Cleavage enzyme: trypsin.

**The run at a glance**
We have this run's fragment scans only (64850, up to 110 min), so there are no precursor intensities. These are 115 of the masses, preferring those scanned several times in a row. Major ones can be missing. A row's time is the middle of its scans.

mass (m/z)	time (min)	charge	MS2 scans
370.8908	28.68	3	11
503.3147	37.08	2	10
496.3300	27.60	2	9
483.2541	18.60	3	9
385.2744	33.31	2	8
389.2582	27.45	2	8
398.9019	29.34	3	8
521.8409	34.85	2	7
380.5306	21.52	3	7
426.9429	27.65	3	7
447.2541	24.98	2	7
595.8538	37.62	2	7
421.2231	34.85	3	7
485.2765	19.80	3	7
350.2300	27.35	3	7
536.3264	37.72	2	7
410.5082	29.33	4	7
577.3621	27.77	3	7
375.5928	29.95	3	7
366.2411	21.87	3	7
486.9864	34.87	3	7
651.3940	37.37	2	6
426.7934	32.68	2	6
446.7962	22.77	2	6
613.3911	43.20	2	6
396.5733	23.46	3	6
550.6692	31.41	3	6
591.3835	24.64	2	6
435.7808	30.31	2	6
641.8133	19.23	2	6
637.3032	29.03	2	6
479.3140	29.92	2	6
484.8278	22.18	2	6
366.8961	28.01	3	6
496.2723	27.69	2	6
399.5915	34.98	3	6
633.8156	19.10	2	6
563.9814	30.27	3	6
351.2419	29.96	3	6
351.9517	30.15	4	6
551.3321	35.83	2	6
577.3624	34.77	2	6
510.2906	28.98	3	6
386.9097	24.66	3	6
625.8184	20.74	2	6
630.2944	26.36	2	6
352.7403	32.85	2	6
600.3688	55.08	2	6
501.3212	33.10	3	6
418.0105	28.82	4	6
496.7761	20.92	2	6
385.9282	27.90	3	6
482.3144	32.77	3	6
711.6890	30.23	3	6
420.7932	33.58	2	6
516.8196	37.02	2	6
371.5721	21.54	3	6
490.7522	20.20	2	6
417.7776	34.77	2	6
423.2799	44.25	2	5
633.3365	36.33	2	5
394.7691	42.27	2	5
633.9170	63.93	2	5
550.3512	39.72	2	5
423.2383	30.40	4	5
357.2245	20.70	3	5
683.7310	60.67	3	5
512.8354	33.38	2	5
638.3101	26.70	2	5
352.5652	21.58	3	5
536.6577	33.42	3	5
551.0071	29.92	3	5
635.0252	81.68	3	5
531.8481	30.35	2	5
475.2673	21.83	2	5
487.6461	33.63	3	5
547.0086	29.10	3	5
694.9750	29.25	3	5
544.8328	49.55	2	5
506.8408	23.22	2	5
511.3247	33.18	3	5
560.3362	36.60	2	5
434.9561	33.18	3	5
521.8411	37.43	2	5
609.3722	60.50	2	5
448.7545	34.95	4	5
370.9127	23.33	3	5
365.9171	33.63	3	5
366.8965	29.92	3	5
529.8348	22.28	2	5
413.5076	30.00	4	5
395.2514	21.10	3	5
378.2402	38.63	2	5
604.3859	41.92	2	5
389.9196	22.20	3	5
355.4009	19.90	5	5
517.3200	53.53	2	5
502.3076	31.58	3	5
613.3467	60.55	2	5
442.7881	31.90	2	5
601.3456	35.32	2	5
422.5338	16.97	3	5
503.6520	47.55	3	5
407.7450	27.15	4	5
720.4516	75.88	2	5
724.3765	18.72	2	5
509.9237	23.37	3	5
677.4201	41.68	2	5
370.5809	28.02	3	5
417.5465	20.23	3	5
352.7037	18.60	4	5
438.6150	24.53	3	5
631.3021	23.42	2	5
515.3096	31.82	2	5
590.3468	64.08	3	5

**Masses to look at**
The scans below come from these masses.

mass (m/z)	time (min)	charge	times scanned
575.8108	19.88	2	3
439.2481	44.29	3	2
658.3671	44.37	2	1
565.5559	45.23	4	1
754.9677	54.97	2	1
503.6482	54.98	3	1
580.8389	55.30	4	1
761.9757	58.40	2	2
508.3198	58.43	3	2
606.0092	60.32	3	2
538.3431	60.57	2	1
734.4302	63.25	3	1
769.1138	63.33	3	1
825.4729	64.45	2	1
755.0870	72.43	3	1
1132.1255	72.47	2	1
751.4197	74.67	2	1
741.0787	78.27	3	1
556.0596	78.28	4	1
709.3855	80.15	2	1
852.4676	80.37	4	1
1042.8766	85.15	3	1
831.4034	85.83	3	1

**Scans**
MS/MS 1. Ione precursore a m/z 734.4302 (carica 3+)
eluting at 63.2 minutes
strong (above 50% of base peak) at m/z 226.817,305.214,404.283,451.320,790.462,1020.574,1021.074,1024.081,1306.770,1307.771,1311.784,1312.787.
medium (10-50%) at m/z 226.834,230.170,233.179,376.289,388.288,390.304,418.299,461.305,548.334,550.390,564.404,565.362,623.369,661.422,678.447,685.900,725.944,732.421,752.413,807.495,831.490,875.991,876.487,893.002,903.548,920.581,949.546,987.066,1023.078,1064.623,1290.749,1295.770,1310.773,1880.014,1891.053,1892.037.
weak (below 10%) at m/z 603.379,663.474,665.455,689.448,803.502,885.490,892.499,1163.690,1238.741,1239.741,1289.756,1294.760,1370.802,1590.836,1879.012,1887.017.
First choice: (tmtpro)-LGQEVWK(tmtpro)EGDK(tmtpro)
Probability correct: 99%
Fragment matches:
| m/z | ion |
|---|---|
| 451.320 | y1 |
| 623.369 | y3 |
| 752.413 | y4 |
| 1370.802 | y6 |
| 685.900 | y6^2 |
| 892.499 | y10^2 |
| 418.299 | b1 |
| 603.379 | b3 |
| 732.421 | b4 |
| 831.490 | b5 |
| 875.991 | b10^2 |
| 548.334 | y2-H2O |
| 390.304 | a1 |
| 305.214 | cleaved tag |
| 876.487 | b10^2 13C |
| 893.002 | y10^2 13C |
Probably co-isolated: (tmtpro)-VGSLEINK(tmtpro), 2+, precursor 734.45. Ions: b2 461.305, y2 565.362, b4 661.422, y3 678.447, b5 790.462, y4 807.495, b6 903.548, y7 1064.623

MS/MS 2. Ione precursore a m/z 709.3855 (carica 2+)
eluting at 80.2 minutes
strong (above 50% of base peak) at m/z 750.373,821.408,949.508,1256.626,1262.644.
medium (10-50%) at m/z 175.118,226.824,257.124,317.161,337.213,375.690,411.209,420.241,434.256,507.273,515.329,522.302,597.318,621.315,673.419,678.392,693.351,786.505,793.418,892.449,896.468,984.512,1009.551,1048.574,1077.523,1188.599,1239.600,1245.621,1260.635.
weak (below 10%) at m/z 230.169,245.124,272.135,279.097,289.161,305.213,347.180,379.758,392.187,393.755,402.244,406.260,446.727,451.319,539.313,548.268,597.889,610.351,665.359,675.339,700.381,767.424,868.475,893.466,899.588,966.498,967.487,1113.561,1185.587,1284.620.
First choice: (tmtpro)-EYLGELFSR
Probability correct: 99%
Fragment matches:
| m/z | ion |
|---|---|
| 175.118 | y1 |
| 522.302 | y4 |
| 984.512 | y8 |
| 434.256 | b1 |
| 597.318 | b2 |
| 767.424 | b4 |
| 896.468 | b5 |
| 1009.551 | b6 |
| 245.124 | y2-NH3 |
| 966.498 | y8-H2O |
| 967.487 | y8-NH3 |
| 406.260 | a1 |
| 868.475 | a5 |
| 700.381 | parent-H2O^2 |
| 305.213 | cleaved tag |

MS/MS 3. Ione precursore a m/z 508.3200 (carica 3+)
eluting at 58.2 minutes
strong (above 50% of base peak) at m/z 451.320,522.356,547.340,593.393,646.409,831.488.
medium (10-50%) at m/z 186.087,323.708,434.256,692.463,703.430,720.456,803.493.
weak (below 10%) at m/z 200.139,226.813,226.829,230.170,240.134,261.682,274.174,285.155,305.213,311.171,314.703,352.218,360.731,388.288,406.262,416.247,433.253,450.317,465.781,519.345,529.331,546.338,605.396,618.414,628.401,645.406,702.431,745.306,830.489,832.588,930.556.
First choice: (tmtpro)-ELVGQVAAK(tmtpro)
Probability correct: 99%
Fragment matches:
| m/z | ion |
|---|---|
| 451.320 | y1 |
| 522.356 | y2 |
| 261.682 | y2^2 |
| 593.393 | y3 |
| 692.463 | y4 |
| 434.256 | b1 |
| 547.340 | b2 |
| 646.409 | b3 |
| 703.430 | b4 |
| 831.488 | b5 |
| 930.556 | b6 |
| 803.493 | y5-NH3 |
| 529.331 | b2-H2O |
| 628.401 | b3-H2O |
| 406.262 | a1 |
| 519.345 | a2 |
| 618.414 | a3 |
| 186.087 | GQ internal |
| 285.155 | VGQ internal |
| 305.213 | cleaved tag |

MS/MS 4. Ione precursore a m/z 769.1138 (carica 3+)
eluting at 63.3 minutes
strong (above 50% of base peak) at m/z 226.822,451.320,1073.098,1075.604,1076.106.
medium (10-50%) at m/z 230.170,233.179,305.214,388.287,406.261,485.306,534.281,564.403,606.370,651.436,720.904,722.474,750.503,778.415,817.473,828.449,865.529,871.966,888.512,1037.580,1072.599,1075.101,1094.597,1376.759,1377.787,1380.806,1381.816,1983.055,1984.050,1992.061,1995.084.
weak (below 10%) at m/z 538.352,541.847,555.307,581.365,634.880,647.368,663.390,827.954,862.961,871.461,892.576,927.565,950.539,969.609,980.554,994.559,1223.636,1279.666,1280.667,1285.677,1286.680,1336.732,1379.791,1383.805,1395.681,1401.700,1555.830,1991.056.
First choice: (tmtpro)-TMK(tmtpro)LEGGN(deam)DVSLK(tmtpro)
Probability correct: 99%
Fragment matches:
| m/z | ion |
|---|---|
| 451.320 | y1 |
| 564.403 | y2 |
| 651.436 | y3 |
| 750.503 | y4 |
| 865.529 | y5 |
| 980.554 | y6 |
| 1037.580 | y7 |
| 1094.597 | y8 |
| 1223.636 | y9 |
| 1336.732 | y10 |
| 950.539 | y12^2 |
| 406.261 | b1 |
| 969.609 | b3 |
| 485.306 | b3^2 |
| 541.847 | b4^2 |
| 606.370 | b5^2 |
| 634.880 | b6^2 |
| 663.390 | b7^2 |
| 720.904 | b8^2 |
| 1555.830 | b9 |
| 778.415 | b9^2 |
| 827.954 | b10^2 |
| 871.461 | b11^2 |
| 862.961 | b11-NH3^2 |
| 305.214 | cleaved tag |
| 828.449 | b10^2 13C |
| 871.966 | b11^2 13C |

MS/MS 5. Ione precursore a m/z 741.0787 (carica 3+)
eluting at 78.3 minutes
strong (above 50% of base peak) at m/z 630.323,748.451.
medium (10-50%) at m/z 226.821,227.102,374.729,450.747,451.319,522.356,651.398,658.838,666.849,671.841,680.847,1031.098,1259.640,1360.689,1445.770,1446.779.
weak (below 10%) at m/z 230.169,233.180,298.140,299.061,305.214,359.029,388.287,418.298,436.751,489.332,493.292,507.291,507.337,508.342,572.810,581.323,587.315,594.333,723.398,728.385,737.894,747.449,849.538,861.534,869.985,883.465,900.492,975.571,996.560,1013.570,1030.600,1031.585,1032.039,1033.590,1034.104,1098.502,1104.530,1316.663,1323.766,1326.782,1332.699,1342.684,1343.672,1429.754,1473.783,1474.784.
First choice: (tmtpro)-RFYEIMDTIPEAK(tmtpro)
Probability correct: 99%
Fragment matches:
| m/z | ion |
|---|---|
| 451.319 | y1 |
| 522.356 | y2 |
| 651.398 | y3 |
| 748.451 | y4 |
| 374.729 | y4^2 |
| 861.534 | y5 |
| 900.492 | b4 |
| 450.747 | b4^2 |
| 1013.570 | b5 |
| 507.291 | b5^2 |
| 572.810 | b6^2 |
| 1259.640 | b7 |
| 630.323 | b7^2 |
| 1360.689 | b8 |
| 680.847 | b8^2 |
| 1473.783 | b9 |
| 883.465 | b4-NH3 |
| 1342.684 | b8-H2O |
| 671.841 | b8-H2O^2 |
| 728.385 | b9-H2O^2 |
| 1332.699 | a8 |
| 1445.770 | a9 |
| 227.102 | PE internal |
| 298.140 | PEA internal |
| 305.214 | cleaved tag |
| 1446.779 | a9 13C |
| 1474.784 | b9 13C |

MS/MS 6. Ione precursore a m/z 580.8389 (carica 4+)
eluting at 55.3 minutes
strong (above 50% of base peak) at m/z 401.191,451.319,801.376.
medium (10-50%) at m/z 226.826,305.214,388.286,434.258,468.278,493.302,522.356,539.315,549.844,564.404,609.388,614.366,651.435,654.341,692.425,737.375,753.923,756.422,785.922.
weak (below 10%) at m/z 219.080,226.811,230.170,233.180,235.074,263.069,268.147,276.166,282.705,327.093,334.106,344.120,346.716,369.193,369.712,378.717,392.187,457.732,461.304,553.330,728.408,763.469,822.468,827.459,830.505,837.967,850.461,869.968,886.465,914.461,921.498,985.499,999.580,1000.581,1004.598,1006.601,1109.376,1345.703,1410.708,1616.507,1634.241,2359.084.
Compared with scan 4, this peptide measures about 15.01 Da heavier. Shared peaks include that scan's y1, y2 and y3. Moved by the same mass, divided by the ion's charge: scan 4's b8^2 to 728.408, b9^2 to 785.922.
First choice: (tmtpro)-TM(ox)K(tmtpro)LEGGNDVSLK(tmtpro)
Probability correct: 99%
Fragment matches:
| m/z | ion |
|---|---|
| 451.319 | y1 |
| 564.404 | y2 |
| 282.705 | y2^2 |
| 651.435 | y3 |
| 493.302 | b3^2 |
| 549.844 | b4^2 |
| 614.366 | b5^2 |
| 728.408 | b8^2 |
| 785.922 | b9^2 |
| 869.968 | b11-H2O^2 |
| 344.120 | GGND internal |
| 822.468 | M(ox)K(tmtpro)LE internal |
| 305.214 | cleaved tag |
Probably co-isolated: (tmtpro)-YADM(ox)LAM(ox)SAK(tmtpro), 3+, precursor 580.98. Ions: y2 522.356, b2 539.315, y3 609.388, b3 654.341, y4 756.422, b4 801.376, y5 827.459, b5 914.461, b6 985.499

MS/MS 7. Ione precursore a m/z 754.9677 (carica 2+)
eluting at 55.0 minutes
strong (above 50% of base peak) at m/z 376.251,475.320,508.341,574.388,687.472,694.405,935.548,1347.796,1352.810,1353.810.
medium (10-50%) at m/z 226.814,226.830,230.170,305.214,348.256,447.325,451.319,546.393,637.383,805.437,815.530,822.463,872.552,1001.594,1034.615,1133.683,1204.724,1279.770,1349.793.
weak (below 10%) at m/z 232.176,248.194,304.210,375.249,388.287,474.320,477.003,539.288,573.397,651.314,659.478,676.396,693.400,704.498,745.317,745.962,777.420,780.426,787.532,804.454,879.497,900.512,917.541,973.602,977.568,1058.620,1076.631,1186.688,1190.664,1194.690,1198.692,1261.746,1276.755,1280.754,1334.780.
First choice: (tmtpro)-AVVLQGEGK(tmtpro)
Probability correct: 99%
Fragment matches:
| m/z | ion |
|---|---|
| 451.319 | y1 |
| 508.341 | y2 |
| 637.383 | y3 |
| 694.405 | y4 |
| 822.463 | y5 |
| 935.548 | y6 |
| 1034.615 | y7 |
| 1133.683 | y8 |
| 376.251 | b1 |
| 475.320 | b2 |
| 574.388 | b3 |
| 687.472 | b4 |
| 815.530 | b5 |
| 872.552 | b6 |
| 1001.594 | b7 |
| 1058.620 | b8 |
| 676.396 | y4-H2O |
| 804.454 | y5-H2O |
| 805.437 | y5-NH3 |
| 917.541 | y6-H2O |
| 348.256 | a1 |
| 447.325 | a2 |
| 546.393 | a3 |
| 659.478 | a4 |
| 787.532 | a5 |
| 973.602 | a7 |
| 745.962 | parent-H2O^2 |
| 305.214 | cleaved tag |

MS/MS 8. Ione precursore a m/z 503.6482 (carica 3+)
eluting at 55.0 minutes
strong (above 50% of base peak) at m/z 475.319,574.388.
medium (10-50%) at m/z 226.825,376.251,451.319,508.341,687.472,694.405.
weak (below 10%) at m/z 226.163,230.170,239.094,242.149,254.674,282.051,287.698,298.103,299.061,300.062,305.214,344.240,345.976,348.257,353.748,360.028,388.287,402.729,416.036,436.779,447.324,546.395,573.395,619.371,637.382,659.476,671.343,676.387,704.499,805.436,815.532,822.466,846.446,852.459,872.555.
The same neutral mass as scan 7, at another charge and at about the same time. Shared peaks include scan 7's b4, b5, b6, y1, y2, y3, y4 and y5.
First choice: (tmtpro)-AVVLQGEGK(tmtpro)
Probability correct: 99%
Fragment matches:
| m/z | ion |
|---|---|
| 451.319 | y1 |
| 226.163 | y1^2 |
| 508.341 | y2 |
| 254.674 | y2^2 |
| 637.382 | y3 |
| 694.405 | y4 |
| 822.466 | y5 |
| 376.251 | b1 |
| 475.319 | b2 |
| 574.388 | b3 |
| 687.472 | b4 |
| 815.532 | b5 |
| 872.555 | b6 |
| 619.371 | y3-H2O |
| 805.436 | y5-NH3 |
| 402.729 | y5-H2O^2 |
| 348.257 | a1 |
| 447.324 | a2 |
| 546.395 | a3 |
| 659.476 | a4 |
| 242.149 | LQ internal |
| 305.214 | cleaved tag |

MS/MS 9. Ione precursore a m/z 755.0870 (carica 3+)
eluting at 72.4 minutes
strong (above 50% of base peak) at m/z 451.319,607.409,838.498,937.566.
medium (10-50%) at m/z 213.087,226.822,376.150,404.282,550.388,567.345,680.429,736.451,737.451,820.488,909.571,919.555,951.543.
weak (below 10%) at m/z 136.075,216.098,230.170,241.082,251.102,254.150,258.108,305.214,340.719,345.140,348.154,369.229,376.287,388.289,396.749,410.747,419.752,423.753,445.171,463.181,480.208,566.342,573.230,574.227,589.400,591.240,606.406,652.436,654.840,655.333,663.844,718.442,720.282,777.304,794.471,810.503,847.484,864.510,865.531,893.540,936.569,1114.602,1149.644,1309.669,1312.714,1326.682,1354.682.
First choice: (tmtpro)-VYLGTVPDYSQEGVK(tmtpro)
Probability correct: 99%
Fragment matches:
| m/z | ion |
|---|---|
| 451.319 | y1 |
| 550.388 | y2 |
| 607.409 | y3 |
| 736.451 | y4 |
| 864.510 | y5 |
| 951.543 | y6 |
| 1114.602 | y7 |
| 1326.682 | y9 |
| 663.844 | y9^2 |
| 404.282 | b1 |
| 567.345 | b2 |
| 680.429 | b3 |
| 737.451 | b4 |
| 838.498 | b5 |
| 937.566 | b6 |
| 1149.644 | b8 |
| 1312.714 | b9 |
| 589.400 | y3-H2O |
| 718.442 | y4-H2O |
| 847.484 | y5-NH3 |
| 423.753 | y5-H2O^2 |
| 1309.669 | y9-NH3 |
| 654.840 | y9-H2O^2 |
| 655.333 | y9-NH3^2 |
| 820.488 | b5-H2O |
| 919.555 | b6-H2O |
| 376.287 | a1 |
| 652.436 | a3 |
| 810.503 | a5 |
| 909.571 | a6 |
| 213.087 | PD internal |
| 216.098 | SQ internal |
| 251.102 | YS internal |
| 258.108 | QE internal |
| 345.140 | SQE internal |
| 376.150 | PDY internal |
| 463.181 | PDYS internal |
| 591.240 | PDYSQ internal |
| 720.282 | PDYSQE internal |
| 136.075 | imm. Y |
| 305.214 | cleaved tag |

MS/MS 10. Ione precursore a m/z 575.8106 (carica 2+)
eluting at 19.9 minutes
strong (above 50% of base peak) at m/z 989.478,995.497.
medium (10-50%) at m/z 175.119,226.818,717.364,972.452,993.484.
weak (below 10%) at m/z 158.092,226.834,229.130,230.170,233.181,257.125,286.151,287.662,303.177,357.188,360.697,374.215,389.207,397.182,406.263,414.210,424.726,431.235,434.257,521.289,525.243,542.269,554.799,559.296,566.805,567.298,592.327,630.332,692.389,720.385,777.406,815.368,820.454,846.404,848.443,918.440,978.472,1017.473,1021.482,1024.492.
First choice: (tmtpro)-ESAQGAGAR
Probability correct: 99%
Fragment matches:
| m/z | ion |
|---|---|
| 175.119 | y1 |
| 303.177 | y3 |
| 374.215 | y4 |
| 431.235 | y5 |
| 559.296 | y6 |
| 630.332 | y7 |
| 717.364 | y8 |
| 434.257 | b1 |
| 521.289 | b2 |
| 592.327 | b3 |
| 720.385 | b4 |
| 777.406 | b5 |
| 848.443 | b6 |
| 158.092 | y1-NH3 |
| 229.130 | y2-NH3 |
| 286.151 | y3-NH3 |
| 357.188 | y4-NH3 |
| 414.210 | y5-NH3 |
| 542.269 | y6-NH3 |
| 406.263 | a1 |
| 692.389 | a4 |
| 820.454 | a6 |
| 566.805 | parent-H2O^2 |
| 567.298 | parent-NH3^2 |
| 257.125 | AQG internal |

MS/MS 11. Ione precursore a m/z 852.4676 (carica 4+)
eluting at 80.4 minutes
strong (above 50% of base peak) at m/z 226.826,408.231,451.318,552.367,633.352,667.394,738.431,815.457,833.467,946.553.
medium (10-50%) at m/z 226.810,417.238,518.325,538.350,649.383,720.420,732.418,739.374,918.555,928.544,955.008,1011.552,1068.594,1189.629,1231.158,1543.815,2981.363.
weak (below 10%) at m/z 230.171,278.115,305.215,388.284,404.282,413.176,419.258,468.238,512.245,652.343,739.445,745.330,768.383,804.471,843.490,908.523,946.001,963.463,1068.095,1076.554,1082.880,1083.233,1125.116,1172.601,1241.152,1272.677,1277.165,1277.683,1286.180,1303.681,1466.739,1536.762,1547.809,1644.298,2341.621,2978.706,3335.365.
First choice: (tmtpro)-NVDVTIPNSNVLNSHIINYSAVADTK(tmtpro)
Probability correct: 99%
Fragment matches:
| m/z | ion |
|---|---|
| 451.318 | y1 |
| 552.367 | y2 |
| 667.394 | y3 |
| 738.431 | y4 |
| 1272.677 | y9 |
| 1231.158 | y20^2 |
| 419.258 | b1 |
| 518.325 | b2 |
| 633.352 | b3 |
| 732.418 | b4 |
| 833.467 | b5 |
| 946.553 | b6 |
| 955.008 | b15^2 |
| 1011.552 | b16^2 |
| 1068.095 | b17^2 |
| 1125.116 | b18^2 |
| 649.383 | y3-H2O |
| 720.420 | y4-H2O |
| 815.457 | b5-H2O |
| 928.544 | b6-H2O |
| 946.001 | b15-H2O^2 |
| 1241.152 | b20-H2O^2 |
| 1277.165 | b21-NH3^2 |
| 918.555 | a6 |
| 278.115 | NY internal |
| 413.176 | PNSN internal |
| 512.245 | PNSNV internal |
| 305.215 | cleaved tag |
| 1068.594 | b17^2 13C |

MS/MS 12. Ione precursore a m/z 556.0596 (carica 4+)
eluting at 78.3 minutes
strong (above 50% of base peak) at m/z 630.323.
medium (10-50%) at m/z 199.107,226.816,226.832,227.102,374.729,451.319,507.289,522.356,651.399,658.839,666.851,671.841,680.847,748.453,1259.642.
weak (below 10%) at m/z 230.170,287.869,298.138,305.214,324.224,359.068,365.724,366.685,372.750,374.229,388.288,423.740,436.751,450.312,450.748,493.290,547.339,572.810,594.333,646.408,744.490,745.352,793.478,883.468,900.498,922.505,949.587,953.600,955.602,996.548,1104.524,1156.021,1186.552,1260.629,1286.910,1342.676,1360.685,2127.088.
The same neutral mass as scan 5, in a different charge state and at about the same time. Recurring here: scan 5's b7^2, b8, b8^2, y1, y2, y3, y4 and y4^2.
First choice: (tmtpro)-RFYEIMDTIPEAK(tmtpro)
Probability correct: 99%
Fragment matches:
| m/z | ion |
|---|---|
| 451.319 | y1 |
| 522.356 | y2 |
| 651.399 | y3 |
| 748.453 | y4 |
| 374.729 | y4^2 |
| 450.748 | b4^2 |
| 507.289 | b5^2 |
| 572.810 | b6^2 |
| 1259.642 | b7 |
| 630.323 | b7^2 |
| 1360.685 | b8 |
| 680.847 | b8^2 |
| 365.724 | y4-H2O^2 |
| 883.468 | b4-NH3 |
| 996.548 | b5-NH3 |
| 1342.676 | b8-H2O |
| 671.841 | b8-H2O^2 |
| 199.107 | PE-CO internal |
| 227.102 | PE internal |
| 298.138 | PEA internal |
| 305.214 | cleaved tag |

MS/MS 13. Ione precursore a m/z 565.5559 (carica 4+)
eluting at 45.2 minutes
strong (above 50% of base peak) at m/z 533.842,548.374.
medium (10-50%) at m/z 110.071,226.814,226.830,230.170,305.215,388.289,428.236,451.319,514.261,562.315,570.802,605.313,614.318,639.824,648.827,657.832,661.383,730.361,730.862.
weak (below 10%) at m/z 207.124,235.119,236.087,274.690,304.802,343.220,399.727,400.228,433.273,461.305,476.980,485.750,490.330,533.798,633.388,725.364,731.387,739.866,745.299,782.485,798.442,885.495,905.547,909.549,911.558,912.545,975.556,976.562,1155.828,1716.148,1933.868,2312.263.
First choice: (tmtpro)-QEVHGN(deam)GLSSYPHPK(tmtpro)
Probability correct: 98%
Fragment matches:
| m/z | ion |
|---|---|
| 451.319 | y1 |
| 548.374 | y2 |
| 274.690 | y2^2 |
| 343.220 | y3^2 |
| 782.485 | y4 |
| 731.387 | y11^2 |
| 433.273 | b1 |
| 562.315 | b2 |
| 661.383 | b3 |
| 798.442 | b4 |
| 399.727 | b4^2 |
| 428.236 | b5^2 |
| 485.750 | b6^2 |
| 514.261 | b7^2 |
| 570.802 | b8^2 |
| 614.318 | b9^2 |
| 657.832 | b10^2 |
| 605.313 | b9-H2O^2 |
| 648.827 | b10-H2O^2 |
| 730.361 | b11-H2O^2 |
| 633.388 | a3 |
| 207.124 | PH-CO internal |
| 235.119 | PH internal |
| 110.071 | imm. H |
| 305.215 | cleaved tag |
| 730.862 | b11-H2O^2 13C |

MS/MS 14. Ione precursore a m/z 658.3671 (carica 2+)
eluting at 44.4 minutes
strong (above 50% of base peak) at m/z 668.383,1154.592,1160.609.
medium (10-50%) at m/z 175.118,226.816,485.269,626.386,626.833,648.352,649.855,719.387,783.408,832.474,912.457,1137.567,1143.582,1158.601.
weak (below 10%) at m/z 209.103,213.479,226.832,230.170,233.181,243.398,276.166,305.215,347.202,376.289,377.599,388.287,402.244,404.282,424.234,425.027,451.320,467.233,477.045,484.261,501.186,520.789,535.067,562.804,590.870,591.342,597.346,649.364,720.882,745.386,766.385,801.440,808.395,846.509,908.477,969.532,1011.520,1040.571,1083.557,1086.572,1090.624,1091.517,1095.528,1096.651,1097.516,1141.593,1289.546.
First choice: (tmtpro)-VEDALHATR
Probability correct: 99%
Fragment matches:
| m/z | ion |
|---|---|
| 175.118 | y1 |
| 276.166 | y2 |
| 347.202 | y3 |
| 484.261 | y4 |
| 597.346 | y5 |
| 668.383 | y6 |
| 783.408 | y7 |
| 912.457 | y8 |
| 404.282 | b1 |
| 648.352 | b3 |
| 719.387 | b4 |
| 832.474 | b5 |
| 969.532 | b6 |
| 485.269 | b6^2 |
| 1040.571 | b7 |
| 520.789 | b7^2 |
| 467.233 | y4-NH3 |
| 766.385 | y7-NH3 |
| 376.289 | a1 |
| 649.364 | parent-H2O^2 |
| 649.855 | parent-NH3^2 |
| 305.215 | cleaved tag |

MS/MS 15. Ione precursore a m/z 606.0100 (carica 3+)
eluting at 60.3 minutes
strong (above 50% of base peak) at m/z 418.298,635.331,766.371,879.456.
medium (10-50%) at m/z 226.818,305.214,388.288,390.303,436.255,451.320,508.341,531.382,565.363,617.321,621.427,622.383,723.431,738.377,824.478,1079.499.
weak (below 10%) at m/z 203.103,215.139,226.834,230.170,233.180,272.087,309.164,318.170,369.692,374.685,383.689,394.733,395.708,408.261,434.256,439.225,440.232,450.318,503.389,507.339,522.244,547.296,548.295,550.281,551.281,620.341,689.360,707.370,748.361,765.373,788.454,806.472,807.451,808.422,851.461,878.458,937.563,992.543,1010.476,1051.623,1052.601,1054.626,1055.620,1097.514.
First choice: (tmtpro)-ENSMLLTTGNK(tmtpro)
Probability correct: 99%
Fragment matches:
| m/z | ion |
|---|---|
| 451.320 | y1 |
| 565.363 | y2 |
| 622.383 | y3 |
| 723.431 | y4 |
| 824.478 | y5 |
| 937.563 | y6 |
| 434.256 | b1 |
| 548.295 | b2 |
| 635.331 | b3 |
| 766.371 | b4 |
| 879.456 | b5 |
| 992.543 | b6 |
| 806.472 | y5-H2O |
| 807.451 | y5-NH3 |
| 617.321 | b3-H2O |
| 748.361 | b4-H2O |
| 738.377 | a4 |
| 851.461 | a5 |
| 203.103 | TT internal |
| 215.139 | LT internal |
| 305.214 | cleaved tag |

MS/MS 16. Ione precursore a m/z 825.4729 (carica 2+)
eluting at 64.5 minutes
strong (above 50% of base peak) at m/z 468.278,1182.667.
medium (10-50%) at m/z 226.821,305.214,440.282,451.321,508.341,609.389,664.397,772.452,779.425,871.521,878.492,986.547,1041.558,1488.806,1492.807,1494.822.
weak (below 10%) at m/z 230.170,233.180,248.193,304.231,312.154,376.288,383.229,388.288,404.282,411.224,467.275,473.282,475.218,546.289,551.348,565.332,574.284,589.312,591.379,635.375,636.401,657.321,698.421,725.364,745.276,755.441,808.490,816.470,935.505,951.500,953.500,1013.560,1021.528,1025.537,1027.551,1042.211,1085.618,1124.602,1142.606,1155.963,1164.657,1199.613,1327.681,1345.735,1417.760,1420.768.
First choice: (tmtpro)-YPVDVYTGK(tmtpro)
Probability correct: 99%
Fragment matches:
| m/z | ion |
|---|---|
| 451.321 | y1 |
| 508.341 | y2 |
| 609.389 | y3 |
| 772.452 | y4 |
| 871.521 | y5 |
| 986.547 | y6 |
| 1085.618 | y7 |
| 1182.667 | y8 |
| 468.278 | b1 |
| 565.332 | b2 |
| 664.397 | b3 |
| 779.425 | b4 |
| 878.492 | b5 |
| 1041.558 | b6 |
| 1142.606 | b7 |
| 591.379 | y3-H2O |
| 1164.657 | y8-H2O |
| 1124.602 | b7-H2O |
| 440.282 | a1 |
| 636.401 | a3 |
| 1013.560 | a6 |
| 816.470 | parent-H2O^2 |
| 312.154 | PVD internal |
| 411.224 | PVDV internal |
| 574.284 | PVDVY internal |
| 305.214 | cleaved tag |
Probably co-isolated: (tmtpro)-VFFGEQGELVK(tmtpro)DEHHPLHDLNAR, 4+, precursor 824.69. Ions: y4 473.282, b2 551.348, b3 698.421, y6 725.364, b4 755.441, y8 935.505

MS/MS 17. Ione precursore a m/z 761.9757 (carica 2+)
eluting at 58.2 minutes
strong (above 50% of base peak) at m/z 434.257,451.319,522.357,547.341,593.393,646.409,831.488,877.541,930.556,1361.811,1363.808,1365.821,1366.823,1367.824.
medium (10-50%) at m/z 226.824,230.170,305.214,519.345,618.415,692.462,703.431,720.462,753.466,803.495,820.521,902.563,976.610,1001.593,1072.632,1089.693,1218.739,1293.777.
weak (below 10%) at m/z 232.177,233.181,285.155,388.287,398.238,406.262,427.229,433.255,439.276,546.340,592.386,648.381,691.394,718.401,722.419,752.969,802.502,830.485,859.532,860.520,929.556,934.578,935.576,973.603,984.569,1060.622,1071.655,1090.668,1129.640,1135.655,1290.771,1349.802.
The same neutral mass as scan 3, at another charge and at about the same time. Shared peaks include scan 3's b3, b4, b5, b6, y1, y2, y3 and y4.
First choice: (tmtpro)-ELVGQVAAK(tmtpro)
Probability correct: 99%
Fragment matches:
| m/z | ion |
|---|---|
| 451.319 | y1 |
| 522.357 | y2 |
| 593.393 | y3 |
| 692.462 | y4 |
| 820.521 | y5 |
| 877.541 | y6 |
| 439.276 | y6^2 |
| 976.610 | y7 |
| 1089.693 | y8 |
| 434.257 | b1 |
| 547.341 | b2 |
| 646.409 | b3 |
| 703.431 | b4 |
| 831.488 | b5 |
| 930.556 | b6 |
| 1001.593 | b7 |
| 1072.632 | b8 |
| 803.495 | y5-NH3 |
| 860.520 | y6-NH3 |
| 984.569 | b7-NH3 |
| 406.262 | a1 |
| 519.345 | a2 |
| 618.415 | a3 |
| 902.563 | a6 |
| 973.603 | a7 |
| 752.969 | parent-H2O^2 |
| 753.466 | parent-NH3^2 |
| 285.155 | VGQ internal |
| 398.238 | LVGQ internal |
| 305.214 | cleaved tag |

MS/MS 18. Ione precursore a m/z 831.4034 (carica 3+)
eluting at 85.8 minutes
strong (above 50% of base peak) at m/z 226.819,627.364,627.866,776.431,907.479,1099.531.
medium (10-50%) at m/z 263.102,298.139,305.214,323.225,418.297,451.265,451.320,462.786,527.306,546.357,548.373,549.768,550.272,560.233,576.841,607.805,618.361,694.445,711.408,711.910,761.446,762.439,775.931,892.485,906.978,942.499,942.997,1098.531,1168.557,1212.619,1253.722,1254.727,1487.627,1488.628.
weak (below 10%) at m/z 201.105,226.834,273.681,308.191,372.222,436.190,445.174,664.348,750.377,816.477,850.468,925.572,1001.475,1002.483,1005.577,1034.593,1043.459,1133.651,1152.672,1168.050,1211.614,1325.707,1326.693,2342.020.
First choice: (tmtpro)-IQSQMIPMTDAATFEMMSR
Probability correct: 90%
Fragment matches:
| m/z | ion |
|---|---|
| 1043.459 | y9 |
| 1487.627 | y13 |
| 418.297 | b1 |
| 546.357 | b2 |
| 761.446 | b4 |
| 892.485 | b5 |
| 1005.577 | b6 |
| 305.214 | cleaved tag |
| 1488.628 | y13 13C |

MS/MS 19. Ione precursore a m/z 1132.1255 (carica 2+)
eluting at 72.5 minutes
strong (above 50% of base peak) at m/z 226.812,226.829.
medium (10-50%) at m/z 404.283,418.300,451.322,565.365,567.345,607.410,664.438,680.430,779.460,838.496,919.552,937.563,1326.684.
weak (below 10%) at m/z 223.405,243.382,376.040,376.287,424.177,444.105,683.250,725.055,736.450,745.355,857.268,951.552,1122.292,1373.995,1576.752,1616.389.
Same neutral mass as scan 9, in a different charge state and at about the same time. The peaks in common include that scan's b3, b5, b6, y1, y3, y4, y6 and y9.
First choice: (tmtpro)-VYLGTVPDYSQEGVK(tmtpro)
Probability correct: 99%
Fragment matches:
| m/z | ion |
|---|---|
| 451.322 | y1 |
| 607.410 | y3 |
| 736.450 | y4 |
| 951.552 | y6 |
| 1326.684 | y9 |
| 404.283 | b1 |
| 567.345 | b2 |
| 680.430 | b3 |
| 838.496 | b5 |
| 937.563 | b6 |
| 919.552 | b6-H2O |
| 376.287 | a1 |

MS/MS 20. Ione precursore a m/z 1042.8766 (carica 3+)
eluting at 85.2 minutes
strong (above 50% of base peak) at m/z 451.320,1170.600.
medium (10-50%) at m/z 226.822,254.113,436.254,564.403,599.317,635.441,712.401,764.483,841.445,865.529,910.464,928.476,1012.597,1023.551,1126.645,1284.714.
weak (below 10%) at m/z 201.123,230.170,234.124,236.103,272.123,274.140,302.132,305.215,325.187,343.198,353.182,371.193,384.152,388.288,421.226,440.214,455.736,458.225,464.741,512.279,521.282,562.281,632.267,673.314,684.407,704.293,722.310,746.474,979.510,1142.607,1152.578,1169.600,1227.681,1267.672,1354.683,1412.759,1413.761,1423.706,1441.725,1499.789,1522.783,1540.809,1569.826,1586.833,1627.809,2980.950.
First choice: (tmtpro)-MYLESLEPSSVSSQGTNFTEALK(tmtpro)
Probability correct: 99%
Fragment matches:
| m/z | ion |
|---|---|
| 451.320 | y1 |
| 564.403 | y2 |
| 635.441 | y3 |
| 764.483 | y4 |
| 865.529 | y5 |
| 1012.597 | y6 |
| 1126.645 | y7 |
| 1227.681 | y8 |
| 1284.714 | y9 |
| 1412.759 | y10 |
| 1499.789 | y11 |
| 1586.833 | y12 |
| 436.254 | b1 |
| 599.317 | b2 |
| 712.401 | b3 |
| 841.445 | b4 |
| 928.476 | b5 |
| 1170.600 | b7 |
| 1354.683 | b9 |
| 1441.725 | b10 |
| 1627.809 | b12 |
| 746.474 | y4-H2O |
| 910.464 | b5-H2O |
| 1023.551 | b6-H2O |
| 1423.706 | b10-H2O |
| 1522.783 | b11-H2O |
| 684.407 | a3 |
| 1142.607 | a7 |
| 201.123 | SL internal |
| 254.113 | PSS-H2O internal |
| 272.123 | PSS internal |
| 274.140 | SSV internal |
| 302.132 | TEA internal |
| 371.193 | PSSV internal |
| 458.225 | PSSVS internal |
| 305.215 | cleaved tag |
| 1413.761 | y10 13C |

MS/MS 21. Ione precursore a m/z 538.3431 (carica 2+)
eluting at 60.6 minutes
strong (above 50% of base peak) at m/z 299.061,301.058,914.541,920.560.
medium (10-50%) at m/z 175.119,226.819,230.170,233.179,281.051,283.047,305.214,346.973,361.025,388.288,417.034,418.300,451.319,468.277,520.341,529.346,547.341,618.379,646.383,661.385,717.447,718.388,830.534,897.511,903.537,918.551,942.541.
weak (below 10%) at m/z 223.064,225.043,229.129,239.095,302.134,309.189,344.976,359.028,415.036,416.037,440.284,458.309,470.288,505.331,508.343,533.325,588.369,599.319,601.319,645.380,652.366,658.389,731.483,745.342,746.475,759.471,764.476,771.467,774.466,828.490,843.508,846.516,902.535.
First choice: (tmtpro)-IEAVIAR
Probability correct: 90%
Other contenders: (tmtpro)-IEAVLAR [5%]
Fragment matches, taking the likeliest candidate:
| m/z | ion |
|---|---|
| 175.119 | y1 |
| 458.309 | y4 |
| 529.346 | y5 |
| 658.389 | y6 |
| 418.300 | b1 |
| 547.341 | b2 |
| 618.379 | b3 |
| 717.447 | b4 |
| 830.534 | b5 |
| 229.129 | y2-NH3 |
| 305.214 | cleaved tag |

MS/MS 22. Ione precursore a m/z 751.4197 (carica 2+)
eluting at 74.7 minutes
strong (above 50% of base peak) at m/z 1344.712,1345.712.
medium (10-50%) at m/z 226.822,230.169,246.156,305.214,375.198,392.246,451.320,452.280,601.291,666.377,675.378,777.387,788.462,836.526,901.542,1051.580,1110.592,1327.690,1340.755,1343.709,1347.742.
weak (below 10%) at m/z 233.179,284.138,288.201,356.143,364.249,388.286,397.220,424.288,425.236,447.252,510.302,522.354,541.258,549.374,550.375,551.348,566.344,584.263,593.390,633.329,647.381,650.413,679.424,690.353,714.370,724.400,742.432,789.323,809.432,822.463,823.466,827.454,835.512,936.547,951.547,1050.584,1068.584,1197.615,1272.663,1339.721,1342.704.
First choice: (tmtpro)-SPWLLPEEAR
Probability correct: 99%
Fragment matches:
| m/z | ion |
|---|---|
| 246.156 | y2 |
| 375.198 | y3 |
| 601.291 | y5 |
| 714.370 | y6 |
| 827.454 | y7 |
| 1110.592 | y9 |
| 392.246 | b1 |
| 675.378 | b3 |
| 788.462 | b4 |
| 901.542 | b5 |
| 584.263 | y5-NH3 |
| 364.249 | a1 |
| 647.381 | a3 |
| 356.143 | PEE internal |
| 397.220 | PWL internal |
| 305.214 | cleaved tag |

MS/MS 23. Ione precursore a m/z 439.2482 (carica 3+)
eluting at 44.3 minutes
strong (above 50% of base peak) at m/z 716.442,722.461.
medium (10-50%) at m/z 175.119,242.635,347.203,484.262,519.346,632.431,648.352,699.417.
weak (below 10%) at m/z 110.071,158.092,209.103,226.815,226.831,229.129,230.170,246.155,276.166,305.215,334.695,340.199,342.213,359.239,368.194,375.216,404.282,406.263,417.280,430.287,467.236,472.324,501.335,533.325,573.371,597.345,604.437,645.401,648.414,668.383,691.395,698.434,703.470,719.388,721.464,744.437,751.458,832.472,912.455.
Same neutral mass as scan 14, at another charge and at about the same time. Shared peaks include scan 14's b5, y1, y2, y3, y4, y5, y6 and y8.
First choice: (tmtpro)-VEDALHATR
Probability correct: 99%
Fragment matches:
| m/z | ion |
|---|---|
| 175.119 | y1 |
| 276.166 | y2 |
| 347.203 | y3 |
| 484.262 | y4 |
| 242.635 | y4^2 |
| 597.345 | y5 |
| 668.383 | y6 |
| 334.695 | y6^2 |
| 912.455 | y8 |
| 404.282 | b1 |
| 533.325 | b2 |
| 648.352 | b3 |
| 719.388 | b4 |
| 832.472 | b5 |
| 158.092 | y1-NH3 |
| 467.236 | y4-NH3 |
| 691.395 | a4 |
| 110.071 | imm. H |
| 305.215 | cleaved tag |

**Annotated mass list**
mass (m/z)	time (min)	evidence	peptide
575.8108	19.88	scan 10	(tmtpro)-ESAQGAGAR
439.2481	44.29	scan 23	(tmtpro)-VEDALHATR
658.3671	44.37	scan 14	(tmtpro)-VEDALHATR
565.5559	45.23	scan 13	(tmtpro)-QEVHGN(deam)GLSSYPHPK(tmtpro)
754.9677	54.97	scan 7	(tmtpro)-AVVLQGEGK(tmtpro)
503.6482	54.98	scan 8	(tmtpro)-AVVLQGEGK(tmtpro)
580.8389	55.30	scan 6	(tmtpro)-TM(ox)K(tmtpro)LEGGNDVSLK(tmtpro)
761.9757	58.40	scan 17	(tmtpro)-ELVGQVAAK(tmtpro)
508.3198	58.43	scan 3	(tmtpro)-ELVGQVAAK(tmtpro)
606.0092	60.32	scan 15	(tmtpro)-ENSMLLTTGNK(tmtpro)
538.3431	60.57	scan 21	(tmtpro)-IEAVIAR
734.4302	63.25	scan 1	(tmtpro)-LGQEVWK(tmtpro)EGDK(tmtpro)
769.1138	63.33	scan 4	(tmtpro)-TMK(tmtpro)LEGGN(deam)DVSLK(tmtpro)
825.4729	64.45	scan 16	(tmtpro)-YPVDVYTGK(tmtpro)
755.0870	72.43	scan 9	(tmtpro)-VYLGTVPDYSQEGVK(tmtpro)
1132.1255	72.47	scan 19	(tmtpro)-VYLGTVPDYSQEGVK(tmtpro)
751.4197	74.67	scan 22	(tmtpro)-SPWLLPEEAR
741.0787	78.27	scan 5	(tmtpro)-RFYEIMDTIPEAK(tmtpro)
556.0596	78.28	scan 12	(tmtpro)-RFYEIMDTIPEAK(tmtpro)
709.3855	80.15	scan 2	(tmtpro)-EYLGELFSR
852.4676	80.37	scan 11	(tmtpro)-NVDVTIPNSNVLNSHIINYSAVADTK(tmtpro)
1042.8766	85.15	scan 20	(tmtpro)-MYLESLEPSSVSSQGTNFTEALK(tmtpro)
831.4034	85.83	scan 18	(tmtpro)-IQSQMIPMTDAATFEMMSR